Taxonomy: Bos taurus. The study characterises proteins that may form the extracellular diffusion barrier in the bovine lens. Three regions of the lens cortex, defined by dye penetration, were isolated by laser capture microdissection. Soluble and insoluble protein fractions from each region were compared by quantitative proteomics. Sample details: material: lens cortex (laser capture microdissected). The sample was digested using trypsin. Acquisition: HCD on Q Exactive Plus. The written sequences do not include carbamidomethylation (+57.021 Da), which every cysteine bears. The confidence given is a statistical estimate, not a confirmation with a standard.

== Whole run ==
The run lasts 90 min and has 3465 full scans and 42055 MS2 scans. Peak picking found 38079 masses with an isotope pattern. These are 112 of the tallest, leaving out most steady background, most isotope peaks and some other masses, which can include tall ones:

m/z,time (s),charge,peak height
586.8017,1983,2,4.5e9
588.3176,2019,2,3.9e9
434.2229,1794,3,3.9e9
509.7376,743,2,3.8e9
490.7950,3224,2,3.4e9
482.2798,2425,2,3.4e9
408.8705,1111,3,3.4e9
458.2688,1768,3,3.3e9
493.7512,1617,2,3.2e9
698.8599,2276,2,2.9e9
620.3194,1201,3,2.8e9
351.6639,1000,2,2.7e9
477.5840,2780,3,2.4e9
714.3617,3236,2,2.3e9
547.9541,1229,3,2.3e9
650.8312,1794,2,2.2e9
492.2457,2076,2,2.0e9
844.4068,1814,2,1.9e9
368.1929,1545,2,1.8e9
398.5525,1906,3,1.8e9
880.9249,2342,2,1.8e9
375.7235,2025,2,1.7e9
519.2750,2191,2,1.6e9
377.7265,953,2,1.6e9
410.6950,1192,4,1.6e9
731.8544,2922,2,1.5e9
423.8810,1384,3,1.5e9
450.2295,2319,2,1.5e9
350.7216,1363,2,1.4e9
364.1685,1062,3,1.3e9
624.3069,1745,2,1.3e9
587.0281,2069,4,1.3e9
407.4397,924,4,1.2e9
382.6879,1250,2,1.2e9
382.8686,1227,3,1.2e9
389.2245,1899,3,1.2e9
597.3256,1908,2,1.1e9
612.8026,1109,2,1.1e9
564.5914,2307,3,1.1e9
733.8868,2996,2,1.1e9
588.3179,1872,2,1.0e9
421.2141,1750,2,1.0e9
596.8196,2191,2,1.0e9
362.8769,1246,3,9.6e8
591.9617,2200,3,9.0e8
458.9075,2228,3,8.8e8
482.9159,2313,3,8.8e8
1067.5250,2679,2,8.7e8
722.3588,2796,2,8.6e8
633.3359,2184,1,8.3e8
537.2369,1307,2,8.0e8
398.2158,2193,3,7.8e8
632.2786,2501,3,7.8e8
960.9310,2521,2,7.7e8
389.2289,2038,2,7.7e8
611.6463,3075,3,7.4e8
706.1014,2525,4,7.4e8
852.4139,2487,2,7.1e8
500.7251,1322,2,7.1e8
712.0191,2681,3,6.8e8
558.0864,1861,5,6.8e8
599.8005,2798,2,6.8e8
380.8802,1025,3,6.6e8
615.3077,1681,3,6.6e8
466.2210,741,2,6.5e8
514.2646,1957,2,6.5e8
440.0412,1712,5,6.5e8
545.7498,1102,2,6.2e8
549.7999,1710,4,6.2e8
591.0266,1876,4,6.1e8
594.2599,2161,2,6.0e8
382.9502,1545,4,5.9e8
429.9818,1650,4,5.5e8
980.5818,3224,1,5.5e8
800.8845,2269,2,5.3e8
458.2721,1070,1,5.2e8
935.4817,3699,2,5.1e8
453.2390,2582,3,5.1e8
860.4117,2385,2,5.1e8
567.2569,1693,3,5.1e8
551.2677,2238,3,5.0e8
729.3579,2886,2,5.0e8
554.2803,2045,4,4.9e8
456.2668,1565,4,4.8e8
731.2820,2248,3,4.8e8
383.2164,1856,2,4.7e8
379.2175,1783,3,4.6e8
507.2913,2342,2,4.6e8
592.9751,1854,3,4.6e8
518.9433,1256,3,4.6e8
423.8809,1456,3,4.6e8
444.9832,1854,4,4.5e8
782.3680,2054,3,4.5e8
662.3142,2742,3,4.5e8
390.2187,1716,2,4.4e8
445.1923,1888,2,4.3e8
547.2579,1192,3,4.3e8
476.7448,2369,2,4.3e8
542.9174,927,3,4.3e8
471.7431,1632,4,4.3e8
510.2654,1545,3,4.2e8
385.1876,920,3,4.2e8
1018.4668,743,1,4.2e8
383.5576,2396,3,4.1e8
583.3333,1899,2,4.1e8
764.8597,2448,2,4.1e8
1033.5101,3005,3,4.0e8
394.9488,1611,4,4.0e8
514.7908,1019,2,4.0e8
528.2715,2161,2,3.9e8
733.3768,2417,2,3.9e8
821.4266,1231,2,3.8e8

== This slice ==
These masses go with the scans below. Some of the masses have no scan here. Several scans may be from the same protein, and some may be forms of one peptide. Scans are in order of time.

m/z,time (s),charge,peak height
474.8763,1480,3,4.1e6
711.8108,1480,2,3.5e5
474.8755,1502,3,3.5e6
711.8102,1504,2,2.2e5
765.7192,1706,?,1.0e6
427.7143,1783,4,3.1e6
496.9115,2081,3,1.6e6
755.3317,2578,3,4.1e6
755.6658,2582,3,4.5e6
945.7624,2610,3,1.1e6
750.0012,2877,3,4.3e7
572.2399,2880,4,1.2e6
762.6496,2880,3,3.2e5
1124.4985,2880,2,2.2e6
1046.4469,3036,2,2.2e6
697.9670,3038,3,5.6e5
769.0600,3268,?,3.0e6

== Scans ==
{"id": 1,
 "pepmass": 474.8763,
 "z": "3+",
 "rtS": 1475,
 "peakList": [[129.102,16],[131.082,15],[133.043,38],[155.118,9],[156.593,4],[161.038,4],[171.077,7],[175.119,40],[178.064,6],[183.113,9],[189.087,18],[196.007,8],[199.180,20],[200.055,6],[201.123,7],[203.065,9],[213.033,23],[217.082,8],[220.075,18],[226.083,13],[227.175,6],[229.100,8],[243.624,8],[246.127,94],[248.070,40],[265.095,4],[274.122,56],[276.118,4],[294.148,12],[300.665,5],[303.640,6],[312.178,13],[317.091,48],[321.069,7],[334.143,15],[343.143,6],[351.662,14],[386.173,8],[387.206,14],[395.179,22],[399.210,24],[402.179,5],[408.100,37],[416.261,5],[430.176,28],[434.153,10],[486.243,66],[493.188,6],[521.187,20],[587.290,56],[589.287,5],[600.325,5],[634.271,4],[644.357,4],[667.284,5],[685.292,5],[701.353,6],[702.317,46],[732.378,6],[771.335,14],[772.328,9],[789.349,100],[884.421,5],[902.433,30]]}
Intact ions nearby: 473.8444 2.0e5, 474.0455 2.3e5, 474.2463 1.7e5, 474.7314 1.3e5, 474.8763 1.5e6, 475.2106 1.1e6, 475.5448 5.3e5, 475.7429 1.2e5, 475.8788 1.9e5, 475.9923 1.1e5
Assigned peaks:
133.043	immonium C(cam)
156.593	y2++
171.077	internal TS-H2O
175.119	y1
183.113	internal IS-H2O
189.087	internal TS
199.180	internal LI-CO
201.123	internal IS
203.065	internal SD
217.082	internal DT
220.075	a2
227.175	internal LI
243.624	y4++
246.127	internal CL-CO
248.070	b2
274.122	internal CL
276.118	internal TSS
294.148	y5++
312.178	y2
321.069	internal CC
351.662	y6++
386.173	y7-H2O++
387.206	internal CLI
395.179	y7++
399.210	y3
408.100	b3
434.153	internal CCL
486.243	y4
493.188	a4
521.187	b4
587.290	y5
634.271	b5
685.292	y6-NH3
702.317	y6
771.335	y7-H2O
772.328	y7-NH3
789.349	y7
884.421	y8-H2O
902.433	y8
Rank 1: SCCLISDTSSHR 99%
Protein: Gamma-crystallin C (CRYGC, Q28088)

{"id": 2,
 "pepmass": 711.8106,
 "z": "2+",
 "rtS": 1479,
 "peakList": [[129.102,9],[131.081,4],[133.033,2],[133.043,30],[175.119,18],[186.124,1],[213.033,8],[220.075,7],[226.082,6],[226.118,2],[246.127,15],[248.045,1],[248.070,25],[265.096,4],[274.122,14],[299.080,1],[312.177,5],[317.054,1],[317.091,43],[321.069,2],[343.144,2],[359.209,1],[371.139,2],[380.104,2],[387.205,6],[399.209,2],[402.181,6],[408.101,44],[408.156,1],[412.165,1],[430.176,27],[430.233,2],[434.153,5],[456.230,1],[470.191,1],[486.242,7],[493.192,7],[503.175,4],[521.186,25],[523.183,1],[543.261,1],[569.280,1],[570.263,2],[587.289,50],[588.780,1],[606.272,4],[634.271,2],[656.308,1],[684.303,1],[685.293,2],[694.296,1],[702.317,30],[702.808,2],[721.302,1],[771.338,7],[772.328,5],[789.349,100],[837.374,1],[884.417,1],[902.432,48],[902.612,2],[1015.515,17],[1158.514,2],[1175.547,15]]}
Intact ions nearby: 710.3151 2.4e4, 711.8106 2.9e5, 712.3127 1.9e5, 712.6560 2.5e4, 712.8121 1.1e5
Same neutral mass as scan 1, in a different charge state and at about the same time. Recurring here: scan 1's y1, y2, y3, y4, y5, y6, y7 and y8.
Assigned peaks:
133.043	immonium C(cam)
175.119	y1
220.075	a2
246.127	internal CL-CO
248.070	b2
274.122	internal CL
312.177	y2
321.069	internal CC
380.104	a3
387.205	internal CLI
399.209	y3
408.101	b3
434.153	internal CCL
486.242	y4
493.192	a4
503.175	b4-H2O
521.186	b4
569.280	y5-H2O
570.263	y5-NH3
587.289	y5
606.272	a5
634.271	b5
684.303	y6-H2O
685.293	y6-NH3
702.317	y6
702.808	prec-H2O++
721.302	b6
771.338	y7-H2O
772.328	y7-NH3
789.349	y7
884.417	y8-H2O
902.432	y8
1015.515	y9
1158.514	y10-NH3
1175.547	y10
Rank 1: SCCLISDTSSHR 99%
Protein: Gamma-crystallin C (CRYGC, Q28088)

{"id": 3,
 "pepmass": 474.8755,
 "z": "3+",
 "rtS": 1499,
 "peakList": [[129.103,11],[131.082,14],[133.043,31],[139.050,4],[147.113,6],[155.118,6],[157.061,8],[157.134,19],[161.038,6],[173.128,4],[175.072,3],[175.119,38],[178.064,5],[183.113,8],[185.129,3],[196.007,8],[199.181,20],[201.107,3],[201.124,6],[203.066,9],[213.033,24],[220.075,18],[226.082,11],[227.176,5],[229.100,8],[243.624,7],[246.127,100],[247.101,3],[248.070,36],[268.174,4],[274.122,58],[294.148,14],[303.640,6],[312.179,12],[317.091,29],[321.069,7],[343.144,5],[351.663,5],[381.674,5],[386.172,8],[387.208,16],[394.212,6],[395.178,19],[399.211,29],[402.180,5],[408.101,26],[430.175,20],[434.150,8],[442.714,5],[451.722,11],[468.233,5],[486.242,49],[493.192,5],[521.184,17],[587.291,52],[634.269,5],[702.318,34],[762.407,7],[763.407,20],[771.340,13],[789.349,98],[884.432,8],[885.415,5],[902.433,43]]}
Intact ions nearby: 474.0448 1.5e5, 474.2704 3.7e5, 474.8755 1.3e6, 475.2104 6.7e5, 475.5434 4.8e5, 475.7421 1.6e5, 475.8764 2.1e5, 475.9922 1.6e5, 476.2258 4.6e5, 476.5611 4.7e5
The same neutral mass as scan 2, at another charge and at about the same time. Recurring here: that scan's y1, y2, y3, y4, y5, y6, y7 and y8.
Assigned peaks:
133.043	immonium C(cam)
157.061	internal SS-H2O
173.128	internal IS-CO
175.072	internal SS
175.119	y1
183.113	internal IS-H2O
199.181	internal LI-CO
201.124	internal IS
203.066	internal SD
220.075	a2
227.176	internal LI
243.624	y4++
246.127	internal CL-CO
248.070	b2
274.122	internal CL
294.148	y5++
312.179	y2
321.069	internal CC
351.663	y6++
386.172	y7-H2O++
387.208	internal CLI
395.178	y7++
399.211	y3
408.101	b3
434.150	internal CCL
442.714	y8-H2O++
451.722	y8++
468.233	y4-H2O
486.242	y4
493.192	a4
521.184	b4
587.291	y5
634.269	b5
702.318	y6
771.340	y7-H2O
789.349	y7
885.415	y8-NH3
902.433	y8
Rank 1: SCCLISDTSSHR 99%
Protein: Gamma-crystallin C (CRYGC, Q28088)

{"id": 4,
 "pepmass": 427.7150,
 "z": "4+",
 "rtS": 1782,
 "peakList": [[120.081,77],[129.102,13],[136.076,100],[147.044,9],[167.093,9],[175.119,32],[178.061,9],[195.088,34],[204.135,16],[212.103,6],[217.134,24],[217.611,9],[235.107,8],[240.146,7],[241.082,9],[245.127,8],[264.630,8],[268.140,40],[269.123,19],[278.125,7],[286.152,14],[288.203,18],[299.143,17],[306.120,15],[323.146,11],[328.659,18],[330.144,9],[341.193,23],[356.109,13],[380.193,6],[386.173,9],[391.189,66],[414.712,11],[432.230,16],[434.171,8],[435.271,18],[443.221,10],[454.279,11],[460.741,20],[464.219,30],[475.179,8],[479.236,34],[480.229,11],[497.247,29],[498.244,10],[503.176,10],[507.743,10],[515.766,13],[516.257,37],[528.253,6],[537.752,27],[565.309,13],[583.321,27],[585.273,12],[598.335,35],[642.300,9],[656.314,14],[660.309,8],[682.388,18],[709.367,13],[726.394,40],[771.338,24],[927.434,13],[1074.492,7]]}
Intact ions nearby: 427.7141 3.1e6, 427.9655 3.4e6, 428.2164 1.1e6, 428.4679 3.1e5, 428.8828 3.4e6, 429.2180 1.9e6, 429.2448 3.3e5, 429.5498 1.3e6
Assigned peaks:
120.081	immonium F
136.076	immonium Y
167.093	internal GH-CO
175.119	y1
195.088	internal GH
212.103	internal PN
268.140	b2-H2O
269.123	b2-NH3
286.152	b2
288.203	y2
323.146	internal QGH
386.173	b6-NH3++
432.230	y6++
435.271	y3
460.741	y7++
479.236	b4-H2O
497.247	b4
516.257	y8-NH3++
598.335	y4
642.300	b5-H2O
660.309	b5
709.367	y5-NH3
726.394	y5
771.338	b6-NH3
Rank 1: ERPNYQGHQYFLR 99%
Protein: Gamma-crystallin C (CRYGC, Q28088) (or a close relative)

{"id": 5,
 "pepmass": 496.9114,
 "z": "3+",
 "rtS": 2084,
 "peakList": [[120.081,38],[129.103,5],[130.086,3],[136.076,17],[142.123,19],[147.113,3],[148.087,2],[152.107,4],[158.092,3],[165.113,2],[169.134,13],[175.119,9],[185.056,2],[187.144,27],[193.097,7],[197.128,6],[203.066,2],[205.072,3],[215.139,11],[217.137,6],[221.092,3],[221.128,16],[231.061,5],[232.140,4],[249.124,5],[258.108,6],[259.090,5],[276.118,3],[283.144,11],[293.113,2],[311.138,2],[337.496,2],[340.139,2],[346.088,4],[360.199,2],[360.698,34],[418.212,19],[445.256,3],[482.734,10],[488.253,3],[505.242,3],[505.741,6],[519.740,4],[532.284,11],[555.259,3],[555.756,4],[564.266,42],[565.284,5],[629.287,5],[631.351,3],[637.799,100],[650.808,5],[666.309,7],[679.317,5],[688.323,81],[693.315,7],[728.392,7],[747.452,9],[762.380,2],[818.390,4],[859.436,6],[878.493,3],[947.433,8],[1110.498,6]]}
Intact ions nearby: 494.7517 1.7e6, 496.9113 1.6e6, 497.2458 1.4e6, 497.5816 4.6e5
Assigned peaks:
120.081	immonium F
136.076	immonium Y
158.092	y1-NH3
175.119	y1
187.144	a2
197.128	b2-H2O
215.139	b2
221.128	internal TF-CO
232.140	y2
249.124	internal TF
283.144	internal FY-CO
293.113	internal YE
311.138	internal FY
360.199	y3
360.698	y6++
418.212	y7++
482.734	y8++
555.259	y9-H2O++
555.756	y9-NH3++
564.266	y9++
637.799	y10++
679.317	y11-H2O++
688.323	y11++
818.390	y7-NH3
947.433	y8-NH3
1110.498	y9-NH3
Rank 1: ITFYEDRGFQGR 99%
Protein: Gamma-crystallin C (CRYGC, Q28088) (or a close relative)

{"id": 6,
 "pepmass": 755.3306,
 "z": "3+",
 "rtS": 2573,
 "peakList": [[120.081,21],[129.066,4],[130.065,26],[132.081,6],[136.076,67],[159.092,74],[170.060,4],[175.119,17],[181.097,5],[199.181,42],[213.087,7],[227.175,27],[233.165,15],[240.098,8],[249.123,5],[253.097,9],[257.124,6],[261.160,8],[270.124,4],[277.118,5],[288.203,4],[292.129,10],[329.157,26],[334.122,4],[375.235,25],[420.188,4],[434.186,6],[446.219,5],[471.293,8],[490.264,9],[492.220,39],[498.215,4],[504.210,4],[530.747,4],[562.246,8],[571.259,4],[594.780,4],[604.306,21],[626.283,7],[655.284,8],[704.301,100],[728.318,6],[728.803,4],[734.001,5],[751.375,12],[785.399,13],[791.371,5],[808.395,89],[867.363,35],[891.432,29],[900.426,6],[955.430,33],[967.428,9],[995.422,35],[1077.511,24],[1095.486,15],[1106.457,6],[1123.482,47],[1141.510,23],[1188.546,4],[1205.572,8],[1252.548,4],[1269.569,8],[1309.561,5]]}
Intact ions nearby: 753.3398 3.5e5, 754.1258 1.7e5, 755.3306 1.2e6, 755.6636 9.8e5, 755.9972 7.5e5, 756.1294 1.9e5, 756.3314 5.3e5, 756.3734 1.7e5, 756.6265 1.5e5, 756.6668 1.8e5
Assigned peaks:
120.081	immonium F
136.076	immonium Y
159.092	immonium W
175.119	y1
213.087	internal PD
257.124	internal QQ
288.203	y2
292.129	internal YQ
329.157	b3
334.122	internal WM[Oxidation]
375.235	y3
420.188	internal YQQ
434.186	b7++
490.264	y4
492.220	b4
498.215	b8++
504.210	internal PDYQ
562.246	b9++
571.259	y9++
604.306	y5
626.283	y10-H2O++
655.284	b10++
704.301	b6
728.803	b11++
734.001	prec-CH4SO+++
751.375	y6
791.371	y7-NH3
808.395	y7
867.363	b7
891.432	y8-CH4SO
955.430	y8
967.428	a8
995.422	b8
1077.511	y9-CH4SO
1095.486	a9
1106.457	b9-NH3
1123.482	b9
1141.510	y9
1205.572	y10-CH4SO
1252.548	y10-NH3
1269.569	y10
1309.561	b10
Rank 1: RGDYPDYQQWM[Oxidation]GFNDSIR 99%
Protein: Gamma-crystallin C (CRYGC, Q28088) (or a close relative)

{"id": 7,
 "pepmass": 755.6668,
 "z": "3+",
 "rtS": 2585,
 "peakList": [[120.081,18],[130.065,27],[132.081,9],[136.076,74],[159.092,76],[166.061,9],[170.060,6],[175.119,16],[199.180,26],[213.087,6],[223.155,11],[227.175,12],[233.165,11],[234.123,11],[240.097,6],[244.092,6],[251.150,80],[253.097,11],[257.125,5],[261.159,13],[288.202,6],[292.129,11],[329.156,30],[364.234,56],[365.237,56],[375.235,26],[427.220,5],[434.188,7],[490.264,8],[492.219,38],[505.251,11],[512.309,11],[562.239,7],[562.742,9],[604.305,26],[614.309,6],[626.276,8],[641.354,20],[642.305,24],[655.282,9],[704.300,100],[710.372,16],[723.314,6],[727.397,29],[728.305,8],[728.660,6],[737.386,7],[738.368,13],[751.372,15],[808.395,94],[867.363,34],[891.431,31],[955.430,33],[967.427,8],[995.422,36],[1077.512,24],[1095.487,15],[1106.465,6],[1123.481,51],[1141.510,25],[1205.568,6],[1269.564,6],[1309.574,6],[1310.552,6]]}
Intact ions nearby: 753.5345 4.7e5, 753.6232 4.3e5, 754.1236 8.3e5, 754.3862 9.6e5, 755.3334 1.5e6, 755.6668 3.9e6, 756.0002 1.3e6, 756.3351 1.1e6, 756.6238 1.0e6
Assigned peaks:
120.081	immonium F
136.076	immonium Y
159.092	immonium W
175.119	y1
213.087	internal PD
257.125	internal QQ
288.202	y2
292.129	internal YQ
329.156	b3
375.235	y3
434.188	b7++
490.264	y4
492.219	b4
562.239	b9++
562.742	y9-NH3++
604.305	y5
626.276	y10-H2O++
655.282	b10++
704.300	b6
751.372	y6
808.395	y7
867.363	b7
891.431	y8-CH4SO
955.430	y8
967.427	a8
995.422	b8
1077.512	y9-CH4SO
1095.487	a9
1123.481	b9
1141.510	y9
1205.568	y10-CH4SO
1269.564	y10
Rank 1: RGDYPDYQQWM[Oxidation]GFNDSIR with an M+1 precursor 99%
Protein: Gamma-crystallin C (CRYGC, Q28088) (or a close relative)

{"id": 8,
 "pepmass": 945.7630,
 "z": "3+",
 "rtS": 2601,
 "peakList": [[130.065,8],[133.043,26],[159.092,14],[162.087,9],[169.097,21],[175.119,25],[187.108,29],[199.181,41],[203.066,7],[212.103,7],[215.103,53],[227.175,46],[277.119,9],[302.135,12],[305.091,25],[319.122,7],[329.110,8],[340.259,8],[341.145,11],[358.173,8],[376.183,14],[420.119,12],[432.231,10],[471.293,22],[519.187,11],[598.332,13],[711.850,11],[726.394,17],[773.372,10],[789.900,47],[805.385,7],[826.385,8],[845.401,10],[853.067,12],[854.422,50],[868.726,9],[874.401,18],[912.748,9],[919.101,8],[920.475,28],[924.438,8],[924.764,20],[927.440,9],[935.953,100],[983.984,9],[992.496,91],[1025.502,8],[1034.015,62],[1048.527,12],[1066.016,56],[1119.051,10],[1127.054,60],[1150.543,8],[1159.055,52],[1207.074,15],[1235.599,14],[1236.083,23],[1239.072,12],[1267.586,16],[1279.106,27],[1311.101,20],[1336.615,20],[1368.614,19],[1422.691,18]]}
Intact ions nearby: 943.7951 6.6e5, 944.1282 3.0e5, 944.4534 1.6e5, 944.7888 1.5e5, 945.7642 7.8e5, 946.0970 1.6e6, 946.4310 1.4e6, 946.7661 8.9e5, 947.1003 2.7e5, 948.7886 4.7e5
Compared with scan 4, this peptide measures about 1127.44 Da heavier. The peaks in common include that scan's y1, y4, y5 and y6++.
Assigned peaks:
133.043	immonium C(cam)
159.092	immonium W
175.119	y1
187.108	a2
203.066	internal DS
212.103	internal PN
215.103	b2
302.135	b3
305.091	internal SGC
341.145	b4-H2O
420.119	internal DSGC
432.231	y6++
519.187	b5
598.332	y4
711.850	y11++
726.394	y5
789.900	y12++
854.422	y13++
874.401	y20+++
920.475	y7
924.438	prec-CH4SO+++
927.440	y14-NH3++
935.953	y14++
983.984	y15-NH3++
992.496	y15++
1034.015	y16-CH4SO++
1048.527	y8
1066.016	y16++
1127.054	y17-CH4SO++
1150.543	y17-NH3++
1159.055	y17++
1207.074	y18-CH4SO++
1239.072	y18++
1267.586	y19++
1311.101	y20++
1336.615	y21-CH4SO++
1368.614	y21++
1422.691	y11
Rank 1: VDSGCWM[Oxidation]LYERPNYQGHQYFLR 99%
Protein: Gamma-crystallin C (CRYGC, Q28088) (or a close relative)

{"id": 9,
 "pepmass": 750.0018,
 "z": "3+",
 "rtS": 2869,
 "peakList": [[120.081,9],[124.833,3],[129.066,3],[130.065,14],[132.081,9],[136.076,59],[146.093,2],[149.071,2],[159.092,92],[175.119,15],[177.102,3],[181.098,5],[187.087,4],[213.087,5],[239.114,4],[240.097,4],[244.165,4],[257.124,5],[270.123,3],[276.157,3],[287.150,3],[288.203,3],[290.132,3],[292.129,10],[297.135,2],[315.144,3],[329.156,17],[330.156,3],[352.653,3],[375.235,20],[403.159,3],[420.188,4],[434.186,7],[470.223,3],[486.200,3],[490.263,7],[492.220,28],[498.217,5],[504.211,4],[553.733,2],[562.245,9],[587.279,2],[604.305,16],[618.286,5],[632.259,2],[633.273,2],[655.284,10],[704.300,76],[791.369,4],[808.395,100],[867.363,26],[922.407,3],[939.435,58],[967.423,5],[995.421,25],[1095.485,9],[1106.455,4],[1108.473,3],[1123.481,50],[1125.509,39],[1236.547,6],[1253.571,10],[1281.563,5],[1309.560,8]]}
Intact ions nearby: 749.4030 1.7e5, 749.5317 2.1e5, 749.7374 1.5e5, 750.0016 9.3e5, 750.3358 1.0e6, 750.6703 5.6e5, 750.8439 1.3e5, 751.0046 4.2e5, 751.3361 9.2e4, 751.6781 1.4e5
Against scan 6, the neutral mass is about 15.99 Da lighter. Recurring here: that scan's b10, b10++, y1, y2, y3, y4, y5 and y7. Shifted by that mass: scan 6's y8 to 939.435, y9 to 1125.509, y10 to 1253.571.
Assigned peaks:
120.081	immonium F
136.076	immonium Y
159.092	immonium W
175.119	y1
213.087	internal PD
257.124	internal QQ
287.150	internal QW-CO
288.203	y2
292.129	internal YQ
315.144	internal QW
329.156	b3
352.653	b6++
375.235	y3
420.188	internal YQQ
434.186	b7++
470.223	y8++
490.263	y4
492.220	b4
498.217	b8++
504.211	internal PDYQ
553.733	b9-NH3++
562.245	b9++
587.279	y5-NH3
604.305	y5
618.286	y10-H2O++
655.284	b10++
704.300	b6
791.369	y7-NH3
808.395	y7
867.363	b7
922.407	y8-NH3
939.435	y8
967.423	a8
995.421	b8
1095.485	a9
1106.455	b9-NH3
1123.481	b9
1125.509	y9
1236.547	y10-NH3
1253.571	y10
1281.563	a10
1309.560	b10
Rank 1: RGDYPDYQQWMGFNDSIR 99%
Protein: Gamma-crystallin C (CRYGC, Q28088) (or a close relative)

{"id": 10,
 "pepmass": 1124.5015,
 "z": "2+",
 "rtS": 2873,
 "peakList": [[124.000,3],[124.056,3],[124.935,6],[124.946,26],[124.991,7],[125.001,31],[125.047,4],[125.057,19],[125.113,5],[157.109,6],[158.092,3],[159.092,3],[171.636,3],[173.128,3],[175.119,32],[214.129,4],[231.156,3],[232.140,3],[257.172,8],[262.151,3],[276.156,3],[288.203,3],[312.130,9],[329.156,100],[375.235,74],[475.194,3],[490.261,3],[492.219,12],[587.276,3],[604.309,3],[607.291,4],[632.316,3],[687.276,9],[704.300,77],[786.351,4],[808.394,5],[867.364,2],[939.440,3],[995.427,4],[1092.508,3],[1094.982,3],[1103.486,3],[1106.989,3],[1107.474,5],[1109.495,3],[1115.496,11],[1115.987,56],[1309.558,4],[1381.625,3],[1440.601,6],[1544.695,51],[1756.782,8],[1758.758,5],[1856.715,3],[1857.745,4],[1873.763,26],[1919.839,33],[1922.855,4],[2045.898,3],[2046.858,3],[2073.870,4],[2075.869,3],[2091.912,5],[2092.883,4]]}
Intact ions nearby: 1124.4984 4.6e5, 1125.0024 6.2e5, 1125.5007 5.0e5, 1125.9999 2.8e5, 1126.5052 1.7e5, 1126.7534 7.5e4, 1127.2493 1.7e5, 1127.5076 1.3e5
The same neutral mass as scan 9, at another charge and at about the same time. The peaks in common include that scan's b10, y1, y2, y3, y4, y5, y7 and y8.
Assigned peaks:
157.109	y1-H2O
158.092	y1-NH3
159.092	immonium W
175.119	y1
214.129	b2
288.203	y2
312.130	b3-NH3
329.156	b3
375.235	y3
475.194	b4-NH3
490.261	y4
492.219	b4
587.276	y5-NH3
604.309	y5
687.276	b6-NH3
704.300	b6
808.394	y7
867.364	b7
939.440	y8
995.427	b8
1115.496	prec-H2O++
1115.987	prec-NH3++
1309.558	b10
1381.625	y11
1440.601	b11
1544.695	y12
1756.782	y14
1856.715	b15-NH3
1873.763	b15
1919.839	y15
2073.870	b17
Rank 1: RGDYPDYQQWMGFNDSIR 99%
Protein: Gamma-crystallin C (CRYGC, Q28088) (or a close relative)

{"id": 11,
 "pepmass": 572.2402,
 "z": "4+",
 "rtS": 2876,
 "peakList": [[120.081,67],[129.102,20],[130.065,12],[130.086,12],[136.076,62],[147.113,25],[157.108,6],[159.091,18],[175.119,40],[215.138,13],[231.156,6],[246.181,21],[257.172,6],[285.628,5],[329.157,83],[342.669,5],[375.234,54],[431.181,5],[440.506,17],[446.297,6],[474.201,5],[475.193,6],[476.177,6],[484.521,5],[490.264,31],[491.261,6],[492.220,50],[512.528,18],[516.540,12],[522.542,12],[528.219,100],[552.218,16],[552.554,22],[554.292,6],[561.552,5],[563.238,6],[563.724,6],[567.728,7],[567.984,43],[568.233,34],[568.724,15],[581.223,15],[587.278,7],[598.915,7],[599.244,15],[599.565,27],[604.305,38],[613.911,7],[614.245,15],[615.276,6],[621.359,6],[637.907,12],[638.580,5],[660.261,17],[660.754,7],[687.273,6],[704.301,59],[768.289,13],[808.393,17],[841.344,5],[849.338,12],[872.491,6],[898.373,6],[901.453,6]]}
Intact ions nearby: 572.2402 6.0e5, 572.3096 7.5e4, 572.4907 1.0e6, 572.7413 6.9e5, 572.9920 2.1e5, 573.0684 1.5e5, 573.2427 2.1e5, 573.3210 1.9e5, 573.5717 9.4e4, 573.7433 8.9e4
Compared with scan 10, the neutral mass is about 37.94 Da heavier. Shared peaks include that scan's b3, b4, y1, y3, y4, y5 and y7.
Assigned peaks:
120.081	immonium F
136.076	immonium Y
157.108	y1-H2O
159.091	immonium W
175.119	y1
329.157	b3
375.234	y3
475.193	b4-NH3
490.264	y4
492.220	b4
567.984	prec-NH3++++
568.233	prec-NH3++++ isotope
581.223	b9++
587.278	y5-NH3
604.305	y5
768.289	b12++
808.393	y7
849.338	y13++
Rank 1: RGDYPDYQQWMGFNDSIR + a calcium ion in place of two protons (+37.947 Da) (site open) 90%
Protein: Gamma-crystallin C (CRYGC, Q28088) (or a close relative)

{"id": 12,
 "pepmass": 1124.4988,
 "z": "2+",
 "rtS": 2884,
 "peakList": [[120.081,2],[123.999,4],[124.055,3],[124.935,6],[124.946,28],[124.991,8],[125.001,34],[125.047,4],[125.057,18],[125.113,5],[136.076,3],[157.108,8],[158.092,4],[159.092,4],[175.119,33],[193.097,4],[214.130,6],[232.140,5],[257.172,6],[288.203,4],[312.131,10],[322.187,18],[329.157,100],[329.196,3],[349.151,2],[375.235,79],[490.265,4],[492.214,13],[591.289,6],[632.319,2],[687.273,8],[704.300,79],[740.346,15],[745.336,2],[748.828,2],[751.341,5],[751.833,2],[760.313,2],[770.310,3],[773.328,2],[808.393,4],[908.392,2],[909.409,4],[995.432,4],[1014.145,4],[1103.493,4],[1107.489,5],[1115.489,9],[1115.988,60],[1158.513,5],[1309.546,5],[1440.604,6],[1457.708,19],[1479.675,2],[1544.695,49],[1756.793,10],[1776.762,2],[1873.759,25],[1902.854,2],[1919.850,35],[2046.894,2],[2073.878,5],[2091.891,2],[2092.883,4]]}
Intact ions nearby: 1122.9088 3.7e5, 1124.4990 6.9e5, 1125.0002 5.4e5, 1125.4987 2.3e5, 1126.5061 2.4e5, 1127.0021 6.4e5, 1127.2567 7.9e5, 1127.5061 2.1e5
The same neutral mass as scan 9, at another charge and at about the same time. Shared peaks include that scan's b6, b8, b10, y1, y2, y3, y4 and y7.
Assigned peaks:
120.081	immonium F
136.076	immonium Y
157.108	y1-H2O
158.092	y1-NH3
159.092	immonium W
175.119	y1
214.130	b2
288.203	y2
312.131	b3-NH3
329.157	b3
375.235	y3
490.265	y4
492.214	b4
687.273	b6-NH3
704.300	b6
808.393	y7
995.432	b8
1115.489	prec-H2O++
1115.988	prec-NH3++
1309.546	b10
1440.604	b11
1544.695	y12
1756.793	y14
1873.759	b15
1919.850	y15
2073.878	b17
2091.891	y17
2092.883	y17 isotope
Rank 1: RGDYPDYQQWMGFNDSIR 99%
Protein: Gamma-crystallin C (CRYGC, Q28088) (or a close relative)

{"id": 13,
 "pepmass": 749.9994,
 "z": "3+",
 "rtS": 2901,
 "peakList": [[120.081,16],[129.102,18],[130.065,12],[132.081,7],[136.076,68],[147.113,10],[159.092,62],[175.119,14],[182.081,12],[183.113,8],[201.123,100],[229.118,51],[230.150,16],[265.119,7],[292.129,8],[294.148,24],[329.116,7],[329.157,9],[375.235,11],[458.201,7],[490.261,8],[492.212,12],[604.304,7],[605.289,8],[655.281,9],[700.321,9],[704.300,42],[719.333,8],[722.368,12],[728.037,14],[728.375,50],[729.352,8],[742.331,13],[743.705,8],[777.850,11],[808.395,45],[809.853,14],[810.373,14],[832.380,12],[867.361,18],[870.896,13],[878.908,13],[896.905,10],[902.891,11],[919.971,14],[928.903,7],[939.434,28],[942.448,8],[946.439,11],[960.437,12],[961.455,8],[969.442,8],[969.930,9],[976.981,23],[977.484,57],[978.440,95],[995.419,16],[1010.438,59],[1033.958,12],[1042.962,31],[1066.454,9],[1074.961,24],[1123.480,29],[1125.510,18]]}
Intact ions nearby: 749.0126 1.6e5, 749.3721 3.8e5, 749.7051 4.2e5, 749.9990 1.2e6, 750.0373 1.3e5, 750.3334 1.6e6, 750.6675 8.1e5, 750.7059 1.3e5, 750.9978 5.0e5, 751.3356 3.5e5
The same neutral mass as scan 12, in a different charge state and at about the same time. Recurring here: that scan's b3, b6, b8, y1, y3, y4 and y7.
Assigned peaks:
120.081	immonium F
136.076	immonium Y
159.092	immonium W
175.119	y1
329.157	b3
375.235	y3
490.261	y4
604.304	y5
655.281	b10++
704.300	b6
808.395	y7
867.361	b7
939.434	y8
995.419	b8
1123.480	b9
1125.510	y9
Rank 1: RGDYPDYQQWMGFNDSIR 99%
Protein: Gamma-crystallin C (CRYGC, Q28088) (or a close relative)

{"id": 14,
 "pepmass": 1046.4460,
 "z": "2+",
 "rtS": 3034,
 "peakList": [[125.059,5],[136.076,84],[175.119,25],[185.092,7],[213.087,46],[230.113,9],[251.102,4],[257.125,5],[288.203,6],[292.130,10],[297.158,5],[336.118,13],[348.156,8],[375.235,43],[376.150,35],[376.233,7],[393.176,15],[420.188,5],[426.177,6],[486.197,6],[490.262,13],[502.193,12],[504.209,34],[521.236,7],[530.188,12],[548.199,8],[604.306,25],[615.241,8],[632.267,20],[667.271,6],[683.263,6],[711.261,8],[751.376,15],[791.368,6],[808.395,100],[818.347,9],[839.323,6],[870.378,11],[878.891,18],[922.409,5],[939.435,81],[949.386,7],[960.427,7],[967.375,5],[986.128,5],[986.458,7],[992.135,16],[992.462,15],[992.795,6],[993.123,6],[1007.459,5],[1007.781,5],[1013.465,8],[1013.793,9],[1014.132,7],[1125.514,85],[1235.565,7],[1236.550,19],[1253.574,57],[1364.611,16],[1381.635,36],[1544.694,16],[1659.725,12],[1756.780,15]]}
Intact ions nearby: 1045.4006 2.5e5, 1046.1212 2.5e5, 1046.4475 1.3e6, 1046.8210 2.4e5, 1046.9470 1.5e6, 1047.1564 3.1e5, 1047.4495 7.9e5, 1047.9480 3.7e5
Against scan 13, the neutral mass is about 156.10 Da lighter. The peaks in common include that scan's y1, y3, y4, y5, y7, y8 and y9. Moved by the same mass: that scan's b6 to 548.199 (b5 here), b7 to 711.261 (b6 here), b8 to 839.323 (b7 here), b9 to 967.375 (b8 here).
Assigned peaks:
136.076	immonium Y
175.119	y1
185.092	internal PD-CO
213.087	internal PD
257.125	internal QQ
288.203	y2
292.130	internal YQ
336.118	b3
375.235	y3
376.150	internal DYP
420.188	internal YQQ
490.262	y4
504.209	internal PDYQ
530.188	b5-H2O
548.199	b5
604.306	y5
632.267	internal PDYQQ
683.263	a6
711.261	b6
751.376	y6
791.368	y7-NH3
808.395	y7
818.347	internal PDYQQW
839.323	b7
870.378	y14-NH3++
878.891	y14++
922.409	y8-NH3
939.435	y8
960.427	y15++
967.375	b8
1125.514	y9
1235.565	y10-H2O
1236.550	y10-NH3
1253.574	y10
1364.611	y11-NH3
1381.635	y11
1544.694	y12
1659.725	y13
1756.780	y14
Rank 1: GDYPDYQQWMGFNDSIR 99%
Protein: Gamma-crystallin C (CRYGC, Q28088) (or a close relative)

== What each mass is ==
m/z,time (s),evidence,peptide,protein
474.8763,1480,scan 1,SCCLISDTSSHR,CRYGC
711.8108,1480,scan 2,SCCLISDTSSHR,CRYGC
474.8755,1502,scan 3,SCCLISDTSSHR,CRYGC
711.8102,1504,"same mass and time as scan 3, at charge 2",SCCLISDTSSHR,CRYGC
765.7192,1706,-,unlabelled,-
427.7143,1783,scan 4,ERPNYQGHQYFLR,CRYGC (or a close relative)
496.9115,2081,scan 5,ITFYEDRGFQGR,CRYGC (or a close relative)
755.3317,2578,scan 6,RGDYPDYQQWM[Oxidation]GFNDSIR,CRYGC (or a close relative)
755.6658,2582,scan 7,RGDYPDYQQWM[Oxidation]GFNDSIR with an M+1 precursor,CRYGC (or a close relative)
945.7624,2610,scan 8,VDSGCWM[Oxidation]LYERPNYQGHQYFLR,CRYGC (or a close relative)
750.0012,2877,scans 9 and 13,RGDYPDYQQWMGFNDSIR,CRYGC (or a close relative)
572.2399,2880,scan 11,"RGDYPDYQQWMGFNDSIR and a calcium ion in place of two protons (+37.947 Da), position not fixed by the fragments",CRYGC (or a close relative)
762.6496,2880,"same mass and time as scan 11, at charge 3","RGDYPDYQQWMGFNDSIR and a calcium ion in place of two protons (+37.947 Da), position not fixed by the fragments",CRYGC (or a close relative)
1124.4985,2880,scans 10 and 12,RGDYPDYQQWMGFNDSIR,CRYGC (or a close relative)
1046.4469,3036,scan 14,GDYPDYQQWMGFNDSIR,CRYGC (or a close relative)
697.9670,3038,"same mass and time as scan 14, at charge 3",GDYPDYQQWMGFNDSIR,CRYGC (or a close relative)
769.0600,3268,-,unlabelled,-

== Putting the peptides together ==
- Scans 1, 2, 3, 4, 5, 6, 7, 8, 9, 10, 11, 12, 13 and 14: 6 peptides of Gamma-crystallin C (CRYGC, Q28088). These scans cover residues 4-15 and 38-89 of its 174 residues. 5 of the peptides could also come from a close relative.